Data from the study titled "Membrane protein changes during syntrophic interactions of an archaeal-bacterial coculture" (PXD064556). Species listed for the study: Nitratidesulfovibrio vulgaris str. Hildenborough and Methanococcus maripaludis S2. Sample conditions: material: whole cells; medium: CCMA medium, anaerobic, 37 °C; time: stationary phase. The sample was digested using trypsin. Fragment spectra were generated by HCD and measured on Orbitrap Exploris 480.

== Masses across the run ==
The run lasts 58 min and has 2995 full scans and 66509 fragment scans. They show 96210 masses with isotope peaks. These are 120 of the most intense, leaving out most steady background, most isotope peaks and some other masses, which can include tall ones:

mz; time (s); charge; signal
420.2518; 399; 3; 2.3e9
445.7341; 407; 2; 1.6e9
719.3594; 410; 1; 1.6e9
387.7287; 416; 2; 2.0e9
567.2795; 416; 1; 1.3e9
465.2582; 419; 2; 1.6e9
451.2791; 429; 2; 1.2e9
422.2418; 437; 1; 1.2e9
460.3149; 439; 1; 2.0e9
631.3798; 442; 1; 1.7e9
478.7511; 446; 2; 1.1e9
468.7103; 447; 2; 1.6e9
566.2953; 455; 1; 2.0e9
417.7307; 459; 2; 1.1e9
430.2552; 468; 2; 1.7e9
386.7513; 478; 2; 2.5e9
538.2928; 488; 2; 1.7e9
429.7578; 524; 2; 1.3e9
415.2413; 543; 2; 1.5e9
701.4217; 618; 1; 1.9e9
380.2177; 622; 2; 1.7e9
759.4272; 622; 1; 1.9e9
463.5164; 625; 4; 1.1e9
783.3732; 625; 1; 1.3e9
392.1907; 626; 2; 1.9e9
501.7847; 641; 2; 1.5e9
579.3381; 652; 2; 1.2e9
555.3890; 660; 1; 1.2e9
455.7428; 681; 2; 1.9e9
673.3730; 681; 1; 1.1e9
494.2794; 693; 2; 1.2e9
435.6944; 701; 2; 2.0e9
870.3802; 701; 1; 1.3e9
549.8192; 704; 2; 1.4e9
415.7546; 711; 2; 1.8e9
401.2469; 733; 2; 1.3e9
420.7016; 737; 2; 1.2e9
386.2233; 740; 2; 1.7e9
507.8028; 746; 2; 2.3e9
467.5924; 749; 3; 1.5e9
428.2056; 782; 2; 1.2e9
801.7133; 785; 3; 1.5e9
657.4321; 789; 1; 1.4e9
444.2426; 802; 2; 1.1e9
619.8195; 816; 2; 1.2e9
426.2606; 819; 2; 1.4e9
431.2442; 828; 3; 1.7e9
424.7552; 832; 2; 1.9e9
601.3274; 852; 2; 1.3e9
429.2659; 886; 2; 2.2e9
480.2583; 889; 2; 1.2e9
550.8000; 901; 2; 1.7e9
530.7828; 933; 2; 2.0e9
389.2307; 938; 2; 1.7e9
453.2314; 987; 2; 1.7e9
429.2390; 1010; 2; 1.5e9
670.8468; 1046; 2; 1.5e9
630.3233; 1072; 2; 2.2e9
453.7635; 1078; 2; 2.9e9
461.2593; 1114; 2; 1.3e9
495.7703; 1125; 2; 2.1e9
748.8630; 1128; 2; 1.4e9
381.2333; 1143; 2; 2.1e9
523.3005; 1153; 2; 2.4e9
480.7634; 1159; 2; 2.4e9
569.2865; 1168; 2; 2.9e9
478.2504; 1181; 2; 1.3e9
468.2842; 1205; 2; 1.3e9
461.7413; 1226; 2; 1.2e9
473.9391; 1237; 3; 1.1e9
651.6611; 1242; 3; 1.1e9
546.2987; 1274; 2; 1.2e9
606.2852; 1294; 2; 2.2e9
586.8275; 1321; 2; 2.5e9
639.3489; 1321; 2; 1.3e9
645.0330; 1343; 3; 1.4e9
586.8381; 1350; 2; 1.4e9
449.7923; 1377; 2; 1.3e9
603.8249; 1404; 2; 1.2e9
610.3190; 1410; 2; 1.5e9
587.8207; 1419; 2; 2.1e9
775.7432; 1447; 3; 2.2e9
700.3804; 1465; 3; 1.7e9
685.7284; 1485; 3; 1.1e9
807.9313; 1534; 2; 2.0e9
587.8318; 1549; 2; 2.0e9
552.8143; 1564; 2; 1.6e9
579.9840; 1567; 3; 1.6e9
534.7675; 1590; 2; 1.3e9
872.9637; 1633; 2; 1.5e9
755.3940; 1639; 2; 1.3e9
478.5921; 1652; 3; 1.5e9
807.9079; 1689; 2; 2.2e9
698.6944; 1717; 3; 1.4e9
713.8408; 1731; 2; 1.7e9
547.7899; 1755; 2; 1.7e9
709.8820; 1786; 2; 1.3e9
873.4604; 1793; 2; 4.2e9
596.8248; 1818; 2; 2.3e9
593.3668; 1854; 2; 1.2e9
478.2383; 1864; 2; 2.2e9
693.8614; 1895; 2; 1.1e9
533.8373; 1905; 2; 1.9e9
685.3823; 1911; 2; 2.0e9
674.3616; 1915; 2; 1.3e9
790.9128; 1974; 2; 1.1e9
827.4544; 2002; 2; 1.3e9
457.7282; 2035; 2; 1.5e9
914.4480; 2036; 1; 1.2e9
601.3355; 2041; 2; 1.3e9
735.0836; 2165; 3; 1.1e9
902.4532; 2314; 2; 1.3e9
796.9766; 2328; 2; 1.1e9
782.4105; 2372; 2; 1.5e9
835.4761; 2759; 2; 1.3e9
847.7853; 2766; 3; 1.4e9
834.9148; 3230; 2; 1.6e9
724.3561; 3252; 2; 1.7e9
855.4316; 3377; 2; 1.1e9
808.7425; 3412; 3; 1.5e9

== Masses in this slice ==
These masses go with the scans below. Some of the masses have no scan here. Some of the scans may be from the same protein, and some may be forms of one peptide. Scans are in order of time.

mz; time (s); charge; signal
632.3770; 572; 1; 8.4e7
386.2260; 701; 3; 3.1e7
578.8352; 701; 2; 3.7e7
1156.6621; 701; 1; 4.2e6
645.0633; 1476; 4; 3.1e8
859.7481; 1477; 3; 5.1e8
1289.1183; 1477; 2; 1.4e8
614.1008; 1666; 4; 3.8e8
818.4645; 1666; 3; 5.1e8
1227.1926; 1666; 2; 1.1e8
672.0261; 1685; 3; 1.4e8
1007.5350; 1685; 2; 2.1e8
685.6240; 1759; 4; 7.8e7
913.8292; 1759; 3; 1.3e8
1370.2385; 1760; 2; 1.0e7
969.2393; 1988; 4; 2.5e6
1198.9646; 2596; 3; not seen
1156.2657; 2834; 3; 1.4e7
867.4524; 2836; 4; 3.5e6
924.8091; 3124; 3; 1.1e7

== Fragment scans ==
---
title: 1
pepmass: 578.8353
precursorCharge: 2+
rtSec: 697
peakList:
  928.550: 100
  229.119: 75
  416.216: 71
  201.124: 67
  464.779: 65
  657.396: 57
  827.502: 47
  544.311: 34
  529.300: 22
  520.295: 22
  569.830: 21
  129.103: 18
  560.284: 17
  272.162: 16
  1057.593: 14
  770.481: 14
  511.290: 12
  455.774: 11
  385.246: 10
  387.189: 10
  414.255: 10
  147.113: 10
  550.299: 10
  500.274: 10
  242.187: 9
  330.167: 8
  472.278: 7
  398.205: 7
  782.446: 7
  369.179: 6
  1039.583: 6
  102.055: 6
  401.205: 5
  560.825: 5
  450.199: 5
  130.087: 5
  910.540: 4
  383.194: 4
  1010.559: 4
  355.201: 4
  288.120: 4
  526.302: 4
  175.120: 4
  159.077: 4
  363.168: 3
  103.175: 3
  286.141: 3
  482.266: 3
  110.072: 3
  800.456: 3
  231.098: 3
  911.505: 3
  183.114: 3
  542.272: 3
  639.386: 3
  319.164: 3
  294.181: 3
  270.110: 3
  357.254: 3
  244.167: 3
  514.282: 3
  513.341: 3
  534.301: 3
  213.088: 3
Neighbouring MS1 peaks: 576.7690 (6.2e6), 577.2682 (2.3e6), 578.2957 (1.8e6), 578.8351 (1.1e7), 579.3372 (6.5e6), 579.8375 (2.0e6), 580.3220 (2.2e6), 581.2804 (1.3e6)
Candidates, best first:
- VETGIIKPGDK 0.99
Assigned peaks: Imm-E 102.055, y1-H2O 129.103, y1-NH3 130.087, y1 147.113, int(TG) 159.077, a2 201.124, int(ET-H2O) 213.088, b2 229.119, int(ET) 231.098, int(IK) 242.187, int(PGD) 270.110, int(TGI) 272.162, int(ETG) 288.120, y3 319.164, b3 330.167, b4-H2O 369.179, int(TGII) 385.246, b4 387.189, y4-H2O 398.205, int(ETGI) 401.205, y8 2+ 414.255, y4 416.216, y9-H2O 2+ 455.774, y9 2+ 464.779, a5 472.278, b5-H2O 482.266, b5 500.274, y10-H2O 2+ 520.295, y5-H2O 526.302, y10 2+ 529.300, y5 544.311, parent-H2O 2+ 569.830, y6-H2O 639.386, y6 657.396, y7 770.481, y8 827.502, y9-H2O 910.540, y9 928.550, b10 1010.559, y10-H2O 1039.583, y10 1057.593

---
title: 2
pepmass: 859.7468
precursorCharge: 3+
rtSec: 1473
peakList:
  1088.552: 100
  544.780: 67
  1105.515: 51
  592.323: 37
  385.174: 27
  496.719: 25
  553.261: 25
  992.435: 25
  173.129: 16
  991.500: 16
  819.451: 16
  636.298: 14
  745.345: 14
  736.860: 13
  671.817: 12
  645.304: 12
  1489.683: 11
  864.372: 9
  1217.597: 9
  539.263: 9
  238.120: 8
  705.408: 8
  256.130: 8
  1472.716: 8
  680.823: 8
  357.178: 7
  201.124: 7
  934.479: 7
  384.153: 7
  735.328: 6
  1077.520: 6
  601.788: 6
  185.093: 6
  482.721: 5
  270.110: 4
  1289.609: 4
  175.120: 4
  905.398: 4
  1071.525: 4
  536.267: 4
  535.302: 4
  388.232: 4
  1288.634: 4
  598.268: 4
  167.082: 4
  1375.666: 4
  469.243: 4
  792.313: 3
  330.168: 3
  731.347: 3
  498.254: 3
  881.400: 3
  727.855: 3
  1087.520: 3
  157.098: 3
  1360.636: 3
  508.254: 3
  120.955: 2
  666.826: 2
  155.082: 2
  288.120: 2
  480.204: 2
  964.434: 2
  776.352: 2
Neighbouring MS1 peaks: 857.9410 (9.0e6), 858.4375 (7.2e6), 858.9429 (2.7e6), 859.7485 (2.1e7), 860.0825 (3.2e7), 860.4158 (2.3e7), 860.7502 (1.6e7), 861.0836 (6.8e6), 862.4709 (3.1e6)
Candidates, best first:
- TVEMHHEQLPSAEPGDNIGFNVR 0.99
Assigned peaks: int(PG) 155.082, int(PS-CO) 157.098, int(PS-H2O) 167.082, a2 173.129, y1 175.120, int(PS) 185.093, b2 201.124, int(PSA-H2O) 238.120, int(PSA) 256.130, int(PGD) 270.110, int(SAE) 288.120, b3 330.168, int(PGDN) 384.153, int(PSAE) 385.174, y3 388.232, b8 2+ 496.719, int(HEQL) 508.254, y4 535.302, y10-NH3 2+ 536.267, y10 2+ 544.780, b9 2+ 553.261, y5 592.323, b5 598.268, b10 2+ 601.788, b11-H2O 2+ 636.298, b11 2+ 645.304, b12-H2O 2+ 671.817, b12 2+ 680.823, y6 705.408, y14-H2O 2+ 727.855, b6 735.328, y14 2+ 736.860, b13 2+ 745.345, y7 819.451, b7 864.372, y8 934.479, a8 964.434, y9 991.500, b8 992.435, y10-NH3 1071.525, a9 1077.520, y10 1088.552, b9 1105.515, y11 1217.597, y12 1288.634, b11 1289.609, b12 1360.636, y13 1375.666, y14 1472.716, b13 1489.683

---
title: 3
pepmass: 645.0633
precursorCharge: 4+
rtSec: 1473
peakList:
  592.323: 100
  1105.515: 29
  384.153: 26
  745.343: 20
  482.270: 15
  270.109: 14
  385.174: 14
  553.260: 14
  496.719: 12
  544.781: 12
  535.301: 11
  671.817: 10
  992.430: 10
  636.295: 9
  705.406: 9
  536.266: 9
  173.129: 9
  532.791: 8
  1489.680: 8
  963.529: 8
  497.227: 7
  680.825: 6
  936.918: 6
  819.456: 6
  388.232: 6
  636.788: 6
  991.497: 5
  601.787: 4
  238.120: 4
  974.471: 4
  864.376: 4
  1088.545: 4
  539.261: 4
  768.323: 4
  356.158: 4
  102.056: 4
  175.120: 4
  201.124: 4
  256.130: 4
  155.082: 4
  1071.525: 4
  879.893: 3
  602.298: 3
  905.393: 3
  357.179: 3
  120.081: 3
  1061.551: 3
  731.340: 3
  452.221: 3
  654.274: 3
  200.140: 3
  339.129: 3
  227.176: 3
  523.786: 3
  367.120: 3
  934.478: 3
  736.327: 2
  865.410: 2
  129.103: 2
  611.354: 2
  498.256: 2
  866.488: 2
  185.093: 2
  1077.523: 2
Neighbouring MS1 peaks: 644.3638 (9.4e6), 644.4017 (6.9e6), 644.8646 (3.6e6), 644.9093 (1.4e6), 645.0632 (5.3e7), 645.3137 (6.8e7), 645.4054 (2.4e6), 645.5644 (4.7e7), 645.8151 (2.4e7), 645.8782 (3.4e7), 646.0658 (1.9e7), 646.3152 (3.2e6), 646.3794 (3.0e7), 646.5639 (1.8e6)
The same neutral mass as scan 2, in a different charge state and at about the same time. Shared peaks include that scan's y4, y5, y6, y7, y8, y9, y10 and y10 2+.
Candidates, best first:
- TVEMHHEQLPSAEPGDNIGFNVR 0.99
Assigned peaks: Imm-E 102.056, Imm-F 120.081, int(PG) 155.082, a2 173.129, y1 175.120, int(PS) 185.093, b2 201.124, int(PSA-H2O) 238.120, int(PSA) 256.130, int(PGD) 270.109, int(PGDN) 384.153, int(PSAE) 385.174, y3 388.232, b8 2+ 496.719, b13 3+ 497.227, y4 535.301, y10-NH3 2+ 536.266, y10 2+ 544.781, b9 2+ 553.260, y5 592.323, b10 2+ 601.787, b11-H2O 2+ 636.295, b11-NH3 2+ 636.788, b12-H2O 2+ 671.817, b12 2+ 680.825, y6 705.406, b13 2+ 745.343, y7 819.456, b7 864.376, b16 2+ 879.893, y8 934.478, b17 2+ 936.918, y9-NH3 974.471, y9 991.497, b8 992.430, y10-NH3 1071.525, a9 1077.523, y10 1088.545, b9 1105.515, b13 1489.680

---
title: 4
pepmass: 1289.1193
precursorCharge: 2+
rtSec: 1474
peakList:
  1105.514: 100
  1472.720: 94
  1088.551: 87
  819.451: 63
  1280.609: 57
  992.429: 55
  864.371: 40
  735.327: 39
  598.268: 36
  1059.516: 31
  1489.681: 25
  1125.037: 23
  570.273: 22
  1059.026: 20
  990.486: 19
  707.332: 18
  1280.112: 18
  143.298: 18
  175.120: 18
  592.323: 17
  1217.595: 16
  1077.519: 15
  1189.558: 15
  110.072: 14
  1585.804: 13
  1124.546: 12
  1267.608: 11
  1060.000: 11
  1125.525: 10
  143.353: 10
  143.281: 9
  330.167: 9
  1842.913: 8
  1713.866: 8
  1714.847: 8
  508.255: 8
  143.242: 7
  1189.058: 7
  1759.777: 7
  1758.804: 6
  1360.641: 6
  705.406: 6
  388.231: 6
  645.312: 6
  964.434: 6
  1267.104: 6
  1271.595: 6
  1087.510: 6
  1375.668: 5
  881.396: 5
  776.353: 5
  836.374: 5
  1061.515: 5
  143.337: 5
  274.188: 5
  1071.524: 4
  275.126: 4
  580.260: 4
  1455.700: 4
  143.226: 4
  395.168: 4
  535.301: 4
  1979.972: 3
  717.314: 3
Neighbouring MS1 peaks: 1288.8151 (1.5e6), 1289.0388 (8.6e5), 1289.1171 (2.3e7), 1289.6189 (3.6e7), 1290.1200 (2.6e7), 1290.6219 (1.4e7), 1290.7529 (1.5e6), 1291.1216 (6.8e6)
Same neutral mass as scan 3, in a different charge state and at about the same time. Shared peaks include scan 3's b13, y1, y3, y4, y5, y6, y7 and y10.
Candidates, best first:
- TVEMHHEQLPSAEPGDNIGFNVR 0.99
Assigned peaks: Imm-H 110.072, y1 175.120, y2 274.188, int(HH) 275.126, b3 330.167, y3 388.231, int(HEQ) 395.168, int(HEQL) 508.255, y4 535.301, a5 570.273, b5-H2O 580.260, y5 592.323, b5 598.268, y6 705.406, a6 707.332, b6-H2O 717.314, b6 735.327, y7 819.451, a7 836.374, b7 864.371, a8 964.434, y18 2+ 990.486, b8 992.429, y19 2+ 1059.026, y10-NH3 1071.524, a9 1077.519, b9-H2O 1087.510, y10 1088.551, b9 1105.514, y20 2+ 1124.546, y21 2+ 1189.058, y21 2+ iso1 1189.558, y11 1217.595, b11-H2O 1271.595, parent-H2O 2+ 1280.112, parent-NH3 2+ 1280.609, b12 1360.641, y13 1375.668, y14-NH3 1455.700, y14 1472.720, b13 1489.681, y15 1585.804, y16 1713.866, y17 1842.913, y18 1979.972

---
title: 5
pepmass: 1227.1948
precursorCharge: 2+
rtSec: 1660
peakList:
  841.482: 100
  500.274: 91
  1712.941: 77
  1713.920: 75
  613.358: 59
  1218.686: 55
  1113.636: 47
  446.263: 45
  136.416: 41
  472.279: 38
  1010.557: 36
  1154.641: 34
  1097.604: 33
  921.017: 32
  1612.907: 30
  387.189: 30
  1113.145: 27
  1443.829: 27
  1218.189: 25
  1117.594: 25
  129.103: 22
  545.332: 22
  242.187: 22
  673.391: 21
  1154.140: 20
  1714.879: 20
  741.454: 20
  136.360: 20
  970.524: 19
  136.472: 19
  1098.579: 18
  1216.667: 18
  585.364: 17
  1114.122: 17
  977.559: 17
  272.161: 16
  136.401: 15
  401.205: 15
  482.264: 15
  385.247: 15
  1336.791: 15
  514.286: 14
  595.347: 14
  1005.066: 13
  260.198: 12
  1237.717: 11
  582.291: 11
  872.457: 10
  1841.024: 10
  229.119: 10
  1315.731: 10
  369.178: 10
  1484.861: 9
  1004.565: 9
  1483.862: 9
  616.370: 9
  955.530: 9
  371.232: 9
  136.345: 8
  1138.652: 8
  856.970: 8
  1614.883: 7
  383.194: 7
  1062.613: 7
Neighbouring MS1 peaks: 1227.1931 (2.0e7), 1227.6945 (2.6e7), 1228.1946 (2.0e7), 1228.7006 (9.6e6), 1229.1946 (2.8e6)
Relative to scan 1, this peptide measures about 1296.72 Da heavier. Shared peaks include scan 1's b2, b4, b5 and b10. Moved by the same mass, divided by the ion's charge: scan 1's y1 to 1443.829 (y14 here), y4 to 1712.941 (y17 here), y5 to 1841.024 (y18 here), y8 2+ to 1062.613 (y21 2+ here), y9 2+ to 1113.145 (y22 2+ here).
Candidates, best first:
- VETGIIKPGDKVVFEPAGAVGEIK 0.99
Assigned peaks: y1-H2O 129.103, b2 229.119, y2-H2O 242.187, y2 260.198, int(TGI) 272.161, b4-H2O 369.178, y3-H2O 371.232, int(TGII) 385.247, b4 387.189, int(ETGI) 401.205, y4 446.263, a5 472.279, b5-H2O 482.264, b5 500.274, y5 545.332, a6 585.364, b6-H2O 595.347, b6 613.358, y6 616.370, y7 673.391, b7 741.454, y9 841.482, y17 2+ 856.970, y18 2+ 921.017, y10 970.524, y19 2+ 977.559, b20 2+ 1004.565, b20 2+ iso1 1005.066, b10 1010.557, y21 2+ 1062.613, b22 2+ 1097.604, y22 2+ 1113.145, y11 1117.594, b11 1138.652, b23 2+ 1154.140, b23 2+ iso1 1154.641, y12 1216.667, parent-H2O 2+ 1218.189, parent-NH3 2+ 1218.686, b12 1237.717, y13 1315.731, b13 1336.791, y14 1443.829, b14 1483.862, b14 iso1 1484.861, b15 1612.907, y17 1712.941, y18 1841.024

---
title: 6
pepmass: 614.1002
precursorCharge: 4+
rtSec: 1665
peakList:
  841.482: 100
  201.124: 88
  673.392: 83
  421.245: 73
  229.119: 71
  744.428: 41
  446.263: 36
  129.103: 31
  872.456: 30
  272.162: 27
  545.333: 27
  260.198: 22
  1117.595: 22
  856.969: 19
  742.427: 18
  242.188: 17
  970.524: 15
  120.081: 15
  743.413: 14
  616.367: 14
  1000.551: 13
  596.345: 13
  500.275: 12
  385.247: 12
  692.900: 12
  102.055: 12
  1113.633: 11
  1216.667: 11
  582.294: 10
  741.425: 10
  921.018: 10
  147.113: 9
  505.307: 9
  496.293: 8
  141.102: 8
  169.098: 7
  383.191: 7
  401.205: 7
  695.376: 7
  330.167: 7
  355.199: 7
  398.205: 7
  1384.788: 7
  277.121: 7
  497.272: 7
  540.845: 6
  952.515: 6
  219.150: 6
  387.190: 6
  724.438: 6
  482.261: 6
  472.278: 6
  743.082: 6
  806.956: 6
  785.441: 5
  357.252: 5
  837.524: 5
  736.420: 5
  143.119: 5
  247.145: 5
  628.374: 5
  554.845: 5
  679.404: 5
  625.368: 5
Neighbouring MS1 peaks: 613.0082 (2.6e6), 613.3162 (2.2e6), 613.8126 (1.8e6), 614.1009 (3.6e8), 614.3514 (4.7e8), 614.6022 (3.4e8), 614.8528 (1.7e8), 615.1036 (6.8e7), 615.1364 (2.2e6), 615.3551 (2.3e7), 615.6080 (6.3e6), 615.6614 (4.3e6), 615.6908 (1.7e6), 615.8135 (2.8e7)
Same neutral mass as scan 5, in a different charge state and at about the same time. The peaks in common include that scan's y6, y7, y9, y10, y11, y12, y17 2+ and y18 2+.
Candidates, best first:
- VETGIIKPGDKVVFEPAGAVGEIK 0.99
Assigned peaks: Imm-E 102.055, Imm-F 120.081, y1-H2O 129.103, int(PA-CO) 141.102, y1 147.113, int(PA) 169.098, a2 201.124, int(VF-CO) 219.150, b2 229.119, y2-H2O 242.188, int(VF) 247.145, y2 260.198, int(TGI) 272.162, int(FE) 277.121, b3 330.167, int(TGII) 385.247, b4 387.190, int(KPGD) 398.205, int(ETGI) 401.205, y9 2+ 421.245, y4 446.263, a5 472.278, b5-H2O 482.261, b10-NH3 2+ 497.272, b5 500.275, y5 545.333, int(PGDKVV) 596.345, y6 616.367, y7 673.392, b14 2+ 742.427, y8 744.428, y23 3+ 785.441, b15 2+ 806.956, y9 841.482, y17 2+ 856.969, y18 2+ 921.018, y10-H2O 952.515, y10 970.524, y11 1117.595, y12 1216.667

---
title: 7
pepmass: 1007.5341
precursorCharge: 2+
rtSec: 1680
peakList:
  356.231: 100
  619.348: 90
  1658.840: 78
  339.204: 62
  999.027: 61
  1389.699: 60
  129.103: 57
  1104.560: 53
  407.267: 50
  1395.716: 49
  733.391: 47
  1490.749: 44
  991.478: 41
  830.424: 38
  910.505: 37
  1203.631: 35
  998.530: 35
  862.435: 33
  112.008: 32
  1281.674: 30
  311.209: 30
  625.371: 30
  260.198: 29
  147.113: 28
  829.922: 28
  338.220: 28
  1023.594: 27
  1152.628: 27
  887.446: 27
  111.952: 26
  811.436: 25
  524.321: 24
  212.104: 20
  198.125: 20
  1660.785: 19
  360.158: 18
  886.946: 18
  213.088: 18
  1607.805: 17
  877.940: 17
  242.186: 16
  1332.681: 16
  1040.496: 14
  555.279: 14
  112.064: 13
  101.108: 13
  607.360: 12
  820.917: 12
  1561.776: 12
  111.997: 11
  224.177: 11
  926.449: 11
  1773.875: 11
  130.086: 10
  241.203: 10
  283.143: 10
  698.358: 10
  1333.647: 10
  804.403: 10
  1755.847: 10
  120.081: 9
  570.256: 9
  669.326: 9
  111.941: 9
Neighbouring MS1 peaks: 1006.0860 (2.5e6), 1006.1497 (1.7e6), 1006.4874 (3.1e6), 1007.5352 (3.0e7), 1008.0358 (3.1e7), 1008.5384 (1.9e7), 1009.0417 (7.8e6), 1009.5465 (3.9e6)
Candidates, best first:
- KLNPATGEVLEENPDFLK 0.99
Assigned peaks: a1 101.108, Imm-F 120.081, y1-H2O 129.103, y1-NH3 130.086, y1 147.113, int(NP) 212.104, int(PD) 213.088, b2-H2O 224.177, b2 242.186, y2 260.198, int(NPA) 283.143, b3-H2O 338.220, b3-NH3 339.204, b3 356.231, int(PDF) 360.158, y3 407.267, b5 524.321, int(PATGEV) 555.279, b6-H2O 607.360, y5 619.348, b6 625.371, b13 2+ 698.358, y6 733.391, b15 2+ 804.403, b8 811.436, y15-H2O 2+ 820.917, y15 2+ 829.922, y15 2+ iso1 830.424, y7 862.435, b16 2+ 877.940, y16 2+ 886.946, y16 2+ iso1 887.446, b9 910.505, y8 991.478, parent-H2O 2+ 998.530, parent-NH3 2+ 999.027, b10 1023.594, y9 1104.560, b11 1152.628, y10 1203.631, b12 1281.674, y11 1332.681, y12 1389.699, b13 1395.716, y13 1490.749, y14 1561.776, b15 1607.805, y15 1658.840, y16-NH3 1755.847

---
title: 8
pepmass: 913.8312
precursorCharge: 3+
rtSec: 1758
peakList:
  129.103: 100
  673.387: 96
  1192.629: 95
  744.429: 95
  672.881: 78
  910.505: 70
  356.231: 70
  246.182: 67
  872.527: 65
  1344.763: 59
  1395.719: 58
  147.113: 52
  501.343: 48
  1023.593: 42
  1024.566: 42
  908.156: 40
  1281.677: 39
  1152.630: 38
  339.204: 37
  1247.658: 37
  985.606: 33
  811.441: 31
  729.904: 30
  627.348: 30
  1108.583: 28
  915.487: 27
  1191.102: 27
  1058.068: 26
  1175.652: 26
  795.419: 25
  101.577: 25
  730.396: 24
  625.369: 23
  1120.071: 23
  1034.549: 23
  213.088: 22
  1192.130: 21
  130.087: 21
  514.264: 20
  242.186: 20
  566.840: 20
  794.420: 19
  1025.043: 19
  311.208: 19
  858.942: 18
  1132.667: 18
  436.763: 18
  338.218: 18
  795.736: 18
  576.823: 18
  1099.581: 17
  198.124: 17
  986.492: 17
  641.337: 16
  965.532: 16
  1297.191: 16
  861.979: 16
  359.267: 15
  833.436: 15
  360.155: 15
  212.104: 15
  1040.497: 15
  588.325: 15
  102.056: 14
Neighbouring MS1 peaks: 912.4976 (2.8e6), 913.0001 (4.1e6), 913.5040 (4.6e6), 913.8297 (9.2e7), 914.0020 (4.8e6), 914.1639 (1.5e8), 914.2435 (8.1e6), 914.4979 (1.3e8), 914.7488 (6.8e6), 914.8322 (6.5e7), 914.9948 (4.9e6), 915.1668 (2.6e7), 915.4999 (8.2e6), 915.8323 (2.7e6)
Against scan 7, the neutral mass is about 725.42 Da heavier. Shared peaks include that scan's b6, b8, b9, b10, b11, b12, b13 and y1. Moved by the same mass, divided by the ion's charge: scan 7's y2 to 985.606 (y10 here), y3 to 1132.667 (y11 here), y5 to 1344.763 (y13 here), y15 2+ to 1192.629 (y23 2+ here).
Candidates, best first:
- KLNPATGEVLEENPDFLKAGDAAIVK 0.99
Assigned peaks: Imm-E 102.056, y1-H2O 129.103, y1-NH3 130.087, y1 147.113, int(NP) 212.104, int(PD) 213.088, b2 242.186, y2 246.182, b3-H2O 338.218, b3-NH3 339.204, b3 356.231, y3 359.267, int(PDF) 360.155, y9 2+ 436.763, y5 501.343, y11 2+ 566.840, b11 2+ 576.823, b6 625.369, b12 2+ 641.337, y13 2+ 672.881, y7 673.387, y14 2+ 729.904, y8 744.429, y15 2+ 794.420, y23 3+ 795.419, b8 811.441, y24 3+ 833.436, y16 2+ 858.942, y9 872.527, parent-NH3 3+ 908.156, b9 910.505, y17 2+ 915.487, y10 985.606, b10 1023.593, b19-H2O 2+ 1025.043, y20 2+ 1058.068, y21-H2O 2+ 1099.581, y21 2+ 1108.583, b21 2+ 1120.071, y11 1132.667, b11 1152.630, b23 2+ 1191.102, y23 2+ 1192.629, b24 2+ 1247.658, b12 1281.677, b25 2+ 1297.191, y13 1344.763, b13 1395.719

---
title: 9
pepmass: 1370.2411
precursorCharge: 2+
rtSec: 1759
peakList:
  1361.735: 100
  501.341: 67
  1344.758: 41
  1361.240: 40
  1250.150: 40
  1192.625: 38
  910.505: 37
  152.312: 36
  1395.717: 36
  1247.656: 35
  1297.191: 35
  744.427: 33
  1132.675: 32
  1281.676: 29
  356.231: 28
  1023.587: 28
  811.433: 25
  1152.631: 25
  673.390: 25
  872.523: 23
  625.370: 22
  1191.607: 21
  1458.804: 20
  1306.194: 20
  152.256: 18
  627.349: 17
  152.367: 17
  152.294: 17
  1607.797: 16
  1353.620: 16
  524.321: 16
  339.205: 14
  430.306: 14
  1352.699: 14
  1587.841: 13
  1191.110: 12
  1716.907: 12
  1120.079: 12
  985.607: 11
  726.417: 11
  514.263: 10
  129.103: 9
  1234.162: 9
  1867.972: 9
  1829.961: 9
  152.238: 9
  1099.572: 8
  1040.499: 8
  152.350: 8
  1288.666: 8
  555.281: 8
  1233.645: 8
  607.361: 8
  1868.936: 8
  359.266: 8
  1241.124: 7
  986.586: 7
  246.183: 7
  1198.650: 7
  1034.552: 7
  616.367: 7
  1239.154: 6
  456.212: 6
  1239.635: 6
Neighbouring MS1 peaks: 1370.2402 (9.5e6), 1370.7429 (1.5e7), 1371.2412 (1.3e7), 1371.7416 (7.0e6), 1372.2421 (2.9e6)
Same neutral mass as scan 8, in a different charge state and at about the same time. Shared peaks include scan 8's y5, y7, y8, y9, y10, y11, y13 and y23 2+.
Candidates, best first:
- KLNPATGEVLEENPDFLKAGDAAIVK 0.99
Assigned peaks: y1-H2O 129.103, y2 246.183, b3-NH3 339.205, b3 356.231, y3 359.266, y4 430.306, int(PATGE) 456.212, y5 501.341, b5 524.321, int(PATGEV) 555.281, b6-H2O 607.361, y6 616.367, b6 625.370, y7 673.390, y8-H2O 726.417, y8 744.427, b8 811.433, y9 872.523, b9 910.505, y10 985.607, b10 1023.587, y21-H2O 2+ 1099.572, b21 2+ 1120.079, y11 1132.675, b11 1152.631, b23 2+ 1191.110, b23 2+ iso1 1191.607, y23 2+ 1192.625, y24-NH3 2+ 1241.124, b24 2+ 1247.656, b12 1281.676, b25-NH3 2+ 1288.666, b25 2+ 1297.191, y25 2+ 1306.194, y13 1344.758, parent-H2O 2+ 1361.240, parent-NH3 2+ 1361.735, b13 1395.717, y14 1458.804, y15 1587.841, b15 1607.797, y17 1829.961

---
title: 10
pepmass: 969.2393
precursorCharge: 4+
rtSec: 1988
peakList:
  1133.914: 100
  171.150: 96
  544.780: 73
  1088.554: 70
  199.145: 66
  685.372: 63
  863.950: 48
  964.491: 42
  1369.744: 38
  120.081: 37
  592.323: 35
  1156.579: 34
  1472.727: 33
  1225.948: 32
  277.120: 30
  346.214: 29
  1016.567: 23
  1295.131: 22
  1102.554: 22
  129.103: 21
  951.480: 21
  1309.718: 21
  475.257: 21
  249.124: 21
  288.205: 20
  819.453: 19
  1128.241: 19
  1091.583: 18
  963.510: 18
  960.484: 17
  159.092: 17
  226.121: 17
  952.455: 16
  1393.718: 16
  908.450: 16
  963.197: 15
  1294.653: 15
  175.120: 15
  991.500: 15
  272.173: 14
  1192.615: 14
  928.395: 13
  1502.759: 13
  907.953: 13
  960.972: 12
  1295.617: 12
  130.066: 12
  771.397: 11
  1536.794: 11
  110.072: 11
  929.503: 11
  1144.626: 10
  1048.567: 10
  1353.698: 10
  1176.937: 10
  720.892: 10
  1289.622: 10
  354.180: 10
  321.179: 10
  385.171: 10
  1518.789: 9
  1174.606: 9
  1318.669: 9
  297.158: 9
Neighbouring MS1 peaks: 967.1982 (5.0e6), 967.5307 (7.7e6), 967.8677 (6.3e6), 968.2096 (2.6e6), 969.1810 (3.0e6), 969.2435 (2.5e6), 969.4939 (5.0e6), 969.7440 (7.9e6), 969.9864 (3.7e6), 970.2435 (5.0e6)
Relative to scan 3, the neutral mass is about 1296.70 Da heavier. The peaks in common include that scan's y1, y5, y7, y9, y10 and y10 2+. Moved by the same mass, divided by the ion's charge: scan 3's b13 2+ to 1393.718 (b26 2+ here).
Candidates, best first:
- VVFEPAGAVGEIKTVEMHHEQLPSAEPGDNIGFNVR 0.90
Assigned peaks: Imm-H 110.072, Imm-F 120.081, a2 171.150, y1 175.120, b2 199.145, int(PAG) 226.121, int(FE-CO) 249.124, int(FE) 277.120, int(PAGA) 297.158, b3 346.214, int(PSAE) 385.171, b4 475.257, y10 2+ 544.780, y5 592.323, b8 771.397, y7 819.453, y9 991.500, y10 1088.554, y32 3+ 1133.914, b22-H2O 2+ 1192.615, y34 3+ 1225.948, b26 2+ 1393.718, y14 1472.727, y27 2+ 1502.759

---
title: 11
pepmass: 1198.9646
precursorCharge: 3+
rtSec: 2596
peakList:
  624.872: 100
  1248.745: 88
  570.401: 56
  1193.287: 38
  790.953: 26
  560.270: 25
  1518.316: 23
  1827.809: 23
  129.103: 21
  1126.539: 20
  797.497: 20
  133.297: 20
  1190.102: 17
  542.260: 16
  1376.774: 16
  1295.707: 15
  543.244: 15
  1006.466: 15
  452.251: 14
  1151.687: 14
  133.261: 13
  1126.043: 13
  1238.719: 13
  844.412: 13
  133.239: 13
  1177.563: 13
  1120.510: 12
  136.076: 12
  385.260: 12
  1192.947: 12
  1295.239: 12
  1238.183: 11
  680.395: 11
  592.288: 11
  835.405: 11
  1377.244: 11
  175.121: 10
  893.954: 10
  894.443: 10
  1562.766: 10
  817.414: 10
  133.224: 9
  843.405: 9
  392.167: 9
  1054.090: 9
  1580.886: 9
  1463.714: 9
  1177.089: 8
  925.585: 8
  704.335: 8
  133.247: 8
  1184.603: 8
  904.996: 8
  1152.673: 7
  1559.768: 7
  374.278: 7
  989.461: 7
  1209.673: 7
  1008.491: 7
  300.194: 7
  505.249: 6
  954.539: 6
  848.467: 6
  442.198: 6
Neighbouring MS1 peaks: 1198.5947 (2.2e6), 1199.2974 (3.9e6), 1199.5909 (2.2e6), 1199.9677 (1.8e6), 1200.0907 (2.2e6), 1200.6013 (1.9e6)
Candidates, best first:
- KSENTPWYNGPTLAQVIDGFQPPEKPTTLPLR 0.99
Assigned peaks: Imm-Y 136.076, y1 175.121, y5 2+ 300.194, y3 385.260, b4-NH3 442.198, int(PPEK) 452.251, b5-H2O 542.260, b5-NH3 543.244, b5 560.270, y11 2+ 624.872, y12-NH3 2+ 680.395, y14 2+ 790.953, y7 797.497, b15-H2O 2+ 835.405, b7 843.405, b15 2+ 844.412, y15 2+ 848.467, b16 2+ 893.954, y16 2+ 904.996, y8 925.585, y17 2+ 954.539, b8-NH3 989.461, b8 1006.466, y19 2+ 1054.090, b9 1120.510, y10 1151.687, parent-H2O 3+ 1192.947, parent-NH3 3+ 1193.287, y22 2+ 1209.673, y23 2+ 1238.183, y11 1248.745, y12 1376.774, y27 2+ 1518.316, b14 1559.768, y14 1580.886

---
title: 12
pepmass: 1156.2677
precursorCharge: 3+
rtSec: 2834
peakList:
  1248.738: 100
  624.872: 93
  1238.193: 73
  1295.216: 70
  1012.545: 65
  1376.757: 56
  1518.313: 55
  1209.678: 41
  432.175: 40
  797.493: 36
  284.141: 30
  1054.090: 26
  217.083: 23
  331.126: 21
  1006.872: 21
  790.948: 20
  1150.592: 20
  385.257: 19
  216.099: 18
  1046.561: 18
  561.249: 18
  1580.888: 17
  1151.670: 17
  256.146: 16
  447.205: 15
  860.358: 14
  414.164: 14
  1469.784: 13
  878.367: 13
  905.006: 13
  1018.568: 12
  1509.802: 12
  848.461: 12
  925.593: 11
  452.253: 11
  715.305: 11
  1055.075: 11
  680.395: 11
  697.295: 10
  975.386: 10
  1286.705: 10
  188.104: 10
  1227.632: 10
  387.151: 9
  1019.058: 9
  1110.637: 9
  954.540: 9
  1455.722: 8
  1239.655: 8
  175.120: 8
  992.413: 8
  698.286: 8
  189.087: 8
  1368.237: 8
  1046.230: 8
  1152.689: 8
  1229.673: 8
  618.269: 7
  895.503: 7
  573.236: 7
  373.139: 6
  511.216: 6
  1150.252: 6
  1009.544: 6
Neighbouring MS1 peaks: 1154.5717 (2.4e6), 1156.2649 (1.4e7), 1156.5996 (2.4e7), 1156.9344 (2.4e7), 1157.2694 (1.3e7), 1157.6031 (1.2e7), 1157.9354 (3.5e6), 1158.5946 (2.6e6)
Relative to scan 11, this peptide measures about 128.09 Da lighter. Shared peaks include that scan's y14 2+, y15 2+, y16 2+, y17 2+, y19 2+, y22 2+, y23 2+ and y27 2+. Shifted by that mass: scan 11's b5 to 432.175 (b4 here), b7 to 715.305 (b6 here), b8 to 878.367 (b7 here), b9 to 992.413 (b8 here).
Candidates, best first:
- SENTPWYNGPTLAQVIDGFQPPEKPTTLPLR 0.99
Assigned peaks: y1 175.120, int(NT-CO) 188.104, a2 189.087, int(NT) 216.099, b2 217.083, int(PW-CO) 256.146, int(PW) 284.141, b3 331.126, y3 385.257, b4-H2O 414.164, b4 432.175, int(PWY) 447.205, int(PPEK) 452.253, b5-H2O 511.216, int(PWYN) 561.249, int(PWYNG) 618.269, y11 2+ 624.872, y12-NH3 2+ 680.395, b6-H2O 697.295, b6-NH3 698.286, b6 715.305, y14 2+ 790.948, y7 797.493, y15 2+ 848.461, b7-H2O 860.358, b7 878.367, y16 2+ 905.006, y8 925.593, y17 2+ 954.540, b8-NH3 975.386, b8 992.413, y18 2+ 1018.568, y28 3+ 1046.230, y28 3+ iso1 1046.561, y19 2+ 1054.090, y20 2+ 1110.637, parent-H2O 3+ 1150.252, parent-NH3 3+ 1150.592, y10 1151.670, y22 2+ 1209.678, y23-NH3 2+ 1229.673, y23 2+ 1238.193, y11 1248.738, y24-NH3 2+ 1286.705, y24 2+ 1295.216, y25-NH3 2+ 1368.237, y25 2+ 1376.757, y26 2+ 1469.784, y27-NH3 2+ 1509.802, y27 2+ 1518.313, y14 1580.888

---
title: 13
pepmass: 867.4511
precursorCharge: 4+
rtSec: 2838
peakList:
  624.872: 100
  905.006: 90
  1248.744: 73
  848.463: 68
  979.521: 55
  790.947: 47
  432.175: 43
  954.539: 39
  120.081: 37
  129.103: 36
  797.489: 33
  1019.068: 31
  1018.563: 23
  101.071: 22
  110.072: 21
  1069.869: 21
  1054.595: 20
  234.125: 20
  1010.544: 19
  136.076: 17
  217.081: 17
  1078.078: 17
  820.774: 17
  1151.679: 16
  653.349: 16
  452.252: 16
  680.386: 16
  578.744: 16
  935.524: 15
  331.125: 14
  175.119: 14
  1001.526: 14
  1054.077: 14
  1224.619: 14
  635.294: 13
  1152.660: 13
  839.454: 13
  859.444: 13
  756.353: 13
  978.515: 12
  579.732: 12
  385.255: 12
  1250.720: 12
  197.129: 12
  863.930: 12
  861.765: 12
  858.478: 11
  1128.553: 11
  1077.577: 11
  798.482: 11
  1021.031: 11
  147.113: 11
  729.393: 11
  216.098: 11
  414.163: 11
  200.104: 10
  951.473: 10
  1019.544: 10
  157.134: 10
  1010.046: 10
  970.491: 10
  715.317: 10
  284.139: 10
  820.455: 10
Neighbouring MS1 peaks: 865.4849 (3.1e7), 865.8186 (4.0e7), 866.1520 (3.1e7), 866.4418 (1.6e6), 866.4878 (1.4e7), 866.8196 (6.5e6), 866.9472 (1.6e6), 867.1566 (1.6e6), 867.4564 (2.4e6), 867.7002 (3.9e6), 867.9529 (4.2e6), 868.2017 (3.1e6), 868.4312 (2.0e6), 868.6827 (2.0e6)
Same neutral mass as scan 12, at another charge and at about the same time. Recurring here: scan 12's y11, y11 2+, y14 2+, y15 2+, y16 2+, y17 2+, y18 2+ and y19 2+.
Candidates, best first:
- SENTPWYNGPTLAQVIDGFQPPEKPTTLPLR 0.99
Assigned peaks: Imm-Q 101.071, Imm-F 120.081, Imm-Y 136.076, y1 175.119, int(AQ) 200.104, int(NT) 216.098, b2 217.081, int(PW) 284.139, b3 331.125, y3 385.255, b4-H2O 414.163, b4 432.175, int(PPEK) 452.252, y11 2+ 624.872, y12-NH3 2+ 680.386, b6 715.317, y14 2+ 790.947, y7 797.489, y15-H2O 2+ 839.454, y15 2+ 848.463, y16 2+ 905.006, y17 2+ 954.539, y18-NH3 2+ 1010.046, y18-NH3 2+ iso1 1010.544, y18 2+ 1018.563, y18 2+ iso1 1019.068, y19 2+ 1054.077, y10 1151.679, y11 1248.744

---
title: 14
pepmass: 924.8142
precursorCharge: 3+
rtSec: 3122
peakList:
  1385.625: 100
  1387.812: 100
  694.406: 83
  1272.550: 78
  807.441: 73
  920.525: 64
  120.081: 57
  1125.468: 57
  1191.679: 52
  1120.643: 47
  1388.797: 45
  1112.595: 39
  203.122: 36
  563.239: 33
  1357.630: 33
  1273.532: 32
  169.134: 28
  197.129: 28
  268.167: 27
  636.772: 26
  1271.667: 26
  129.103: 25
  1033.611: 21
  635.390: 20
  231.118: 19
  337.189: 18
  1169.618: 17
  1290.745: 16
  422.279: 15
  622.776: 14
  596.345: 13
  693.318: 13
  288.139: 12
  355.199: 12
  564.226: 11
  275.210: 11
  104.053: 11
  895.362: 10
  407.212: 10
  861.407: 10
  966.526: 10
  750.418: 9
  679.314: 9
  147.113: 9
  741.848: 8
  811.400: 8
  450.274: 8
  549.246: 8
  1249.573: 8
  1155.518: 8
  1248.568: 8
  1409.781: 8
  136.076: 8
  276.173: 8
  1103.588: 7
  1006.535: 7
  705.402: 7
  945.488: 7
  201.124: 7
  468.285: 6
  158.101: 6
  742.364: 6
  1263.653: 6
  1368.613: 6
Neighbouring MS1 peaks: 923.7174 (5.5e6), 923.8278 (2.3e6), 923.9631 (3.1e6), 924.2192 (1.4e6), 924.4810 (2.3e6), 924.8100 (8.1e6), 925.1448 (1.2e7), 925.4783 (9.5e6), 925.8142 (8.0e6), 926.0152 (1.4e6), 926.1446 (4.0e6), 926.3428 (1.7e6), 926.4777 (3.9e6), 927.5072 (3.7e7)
Candidates, best first:
- MVGFNPDNIDFIPVASLLGDNVFKK and a sodium ion in place of a proton (+21.982 Da), position not fixed by the fragments 0.90
Assigned peaks: Imm-M 104.053, Imm-F 120.081, y1-H2O 129.103, y1 147.113, int(PV-CO) 169.134, int(PV) 197.129, int(SL) 201.124, a2 203.122, b2 231.118, int(PVA) 268.167, y2 275.210, int(FK) 276.173, b3 288.139, int(PVAS) 355.199, y3 422.279, int(PVASL) 468.285, b5 549.246, y11 2+ 596.345, y5 635.390, y13 2+ 694.406, y6 750.418, y7 807.441, y8 920.525, y9 1033.611, y20-H2O 2+ 1103.588, y20 2+ 1112.595, y10 1120.643, b10 1125.468, y21 2+ 1169.618, y11 1191.679, y23 2+ 1271.667, b11 1272.550, y12 1290.745, a12 1357.630, b12-NH3 1368.613, b12 1385.625, y13 1387.812

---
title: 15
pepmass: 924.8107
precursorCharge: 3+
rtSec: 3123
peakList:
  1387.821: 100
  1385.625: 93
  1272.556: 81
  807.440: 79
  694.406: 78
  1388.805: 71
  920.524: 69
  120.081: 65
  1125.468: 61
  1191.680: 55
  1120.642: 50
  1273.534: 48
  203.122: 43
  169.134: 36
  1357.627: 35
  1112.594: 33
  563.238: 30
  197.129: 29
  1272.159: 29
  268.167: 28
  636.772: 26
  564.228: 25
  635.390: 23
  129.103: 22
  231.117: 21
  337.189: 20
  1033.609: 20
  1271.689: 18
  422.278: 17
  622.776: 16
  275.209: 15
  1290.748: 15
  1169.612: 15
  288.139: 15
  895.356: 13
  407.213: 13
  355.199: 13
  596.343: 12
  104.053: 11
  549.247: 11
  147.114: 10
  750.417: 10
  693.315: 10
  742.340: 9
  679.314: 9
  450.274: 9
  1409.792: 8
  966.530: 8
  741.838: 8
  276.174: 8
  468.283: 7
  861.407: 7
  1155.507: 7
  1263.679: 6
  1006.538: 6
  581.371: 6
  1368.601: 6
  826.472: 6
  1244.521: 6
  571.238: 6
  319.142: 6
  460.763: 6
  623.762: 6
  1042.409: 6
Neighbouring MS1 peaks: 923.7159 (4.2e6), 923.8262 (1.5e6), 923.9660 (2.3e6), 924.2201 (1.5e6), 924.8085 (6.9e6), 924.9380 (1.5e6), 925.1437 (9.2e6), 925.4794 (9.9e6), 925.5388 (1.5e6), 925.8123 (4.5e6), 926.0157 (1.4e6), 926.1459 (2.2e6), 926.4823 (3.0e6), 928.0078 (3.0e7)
Same precursor as scan 14 and at about the same time. A modification may sit on another residue here, which would move the fragments between the two sites. Recurring here: that scan's y9, y10, y11, y11 2+, y12, y13 2+, y20 2+ and y21 2+.
Candidates, best first:
- MVGFNPDNIDFIPVASLLGDNVFKK with a sodium ion in place of a proton (+21.982 Da); the site is not settled 0.90
Assigned peaks: Imm-M 104.053, Imm-F 120.081, y1-H2O 129.103, y1 147.114, int(PV-CO) 169.134, int(PV) 197.129, a2 203.122, b2 231.117, int(PVA) 268.167, y2 275.209, int(FK) 276.174, b3 288.139, int(GFN) 319.142, int(PVAS) 355.199, y3 422.278, y8 2+ 460.763, int(PVASL) 468.283, b5 549.247, int(PVASLL) 581.371, y11 2+ 596.343, y5 635.390, y13 2+ 694.406, y6 750.417, y7 807.440, y8 920.524, y9 1033.609, y20 2+ 1112.594, y10 1120.642, b10 1125.468, y21 2+ 1169.612, y11 1191.680, y12 1290.748, a12 1357.627, b12-NH3 1368.601, b12 1385.625

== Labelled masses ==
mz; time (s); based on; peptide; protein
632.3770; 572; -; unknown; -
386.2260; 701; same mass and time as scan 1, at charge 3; VETGIIKPGDK; tuf
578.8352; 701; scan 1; VETGIIKPGDK; tuf
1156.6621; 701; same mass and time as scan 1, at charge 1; VETGIIKPGDK; tuf
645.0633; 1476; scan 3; TVEMHHEQLPSAEPGDNIGFNVR; tuf
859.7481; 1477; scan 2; TVEMHHEQLPSAEPGDNIGFNVR; tuf
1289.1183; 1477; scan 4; TVEMHHEQLPSAEPGDNIGFNVR; tuf
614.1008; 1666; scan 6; VETGIIKPGDKVVFEPAGAVGEIK; tuf
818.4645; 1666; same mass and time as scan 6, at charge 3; VETGIIKPGDKVVFEPAGAVGEIK; tuf
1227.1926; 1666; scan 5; VETGIIKPGDKVVFEPAGAVGEIK; tuf
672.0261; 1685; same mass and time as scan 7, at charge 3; KLNPATGEVLEENPDFLK; tuf
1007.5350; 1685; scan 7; KLNPATGEVLEENPDFLK; tuf
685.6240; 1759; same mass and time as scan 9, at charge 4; KLNPATGEVLEENPDFLKAGDAAIVK; tuf
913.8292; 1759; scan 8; KLNPATGEVLEENPDFLKAGDAAIVK; tuf
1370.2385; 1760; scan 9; KLNPATGEVLEENPDFLKAGDAAIVK; tuf
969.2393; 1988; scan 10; VVFEPAGAVGEIKTVEMHHEQLPSAEPGDNIGFNVR; tuf
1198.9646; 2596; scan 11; KSENTPWYNGPTLAQVIDGFQPPEKPTTLPLR; tuf
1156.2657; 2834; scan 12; SENTPWYNGPTLAQVIDGFQPPEKPTTLPLR; tuf
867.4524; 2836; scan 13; SENTPWYNGPTLAQVIDGFQPPEKPTTLPLR; tuf
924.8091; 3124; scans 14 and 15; MVGFNPDNIDFIPVASLLGDNVFKK, carrying a sodium ion in place of a proton (+21.982 Da) at an undetermined site; tuf

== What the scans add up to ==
- Scans 1, 2, 3, 4, 5, 6, 7, 8, 9, 10, 11, 12, 13, 14 and 15: 9 peptides of Elongation factor 1-alpha (tuf, Q6LXI1, Methanococcus maripaludis). These scans cover residues 175-230, 250-296 and 360-385 of its 428 residues.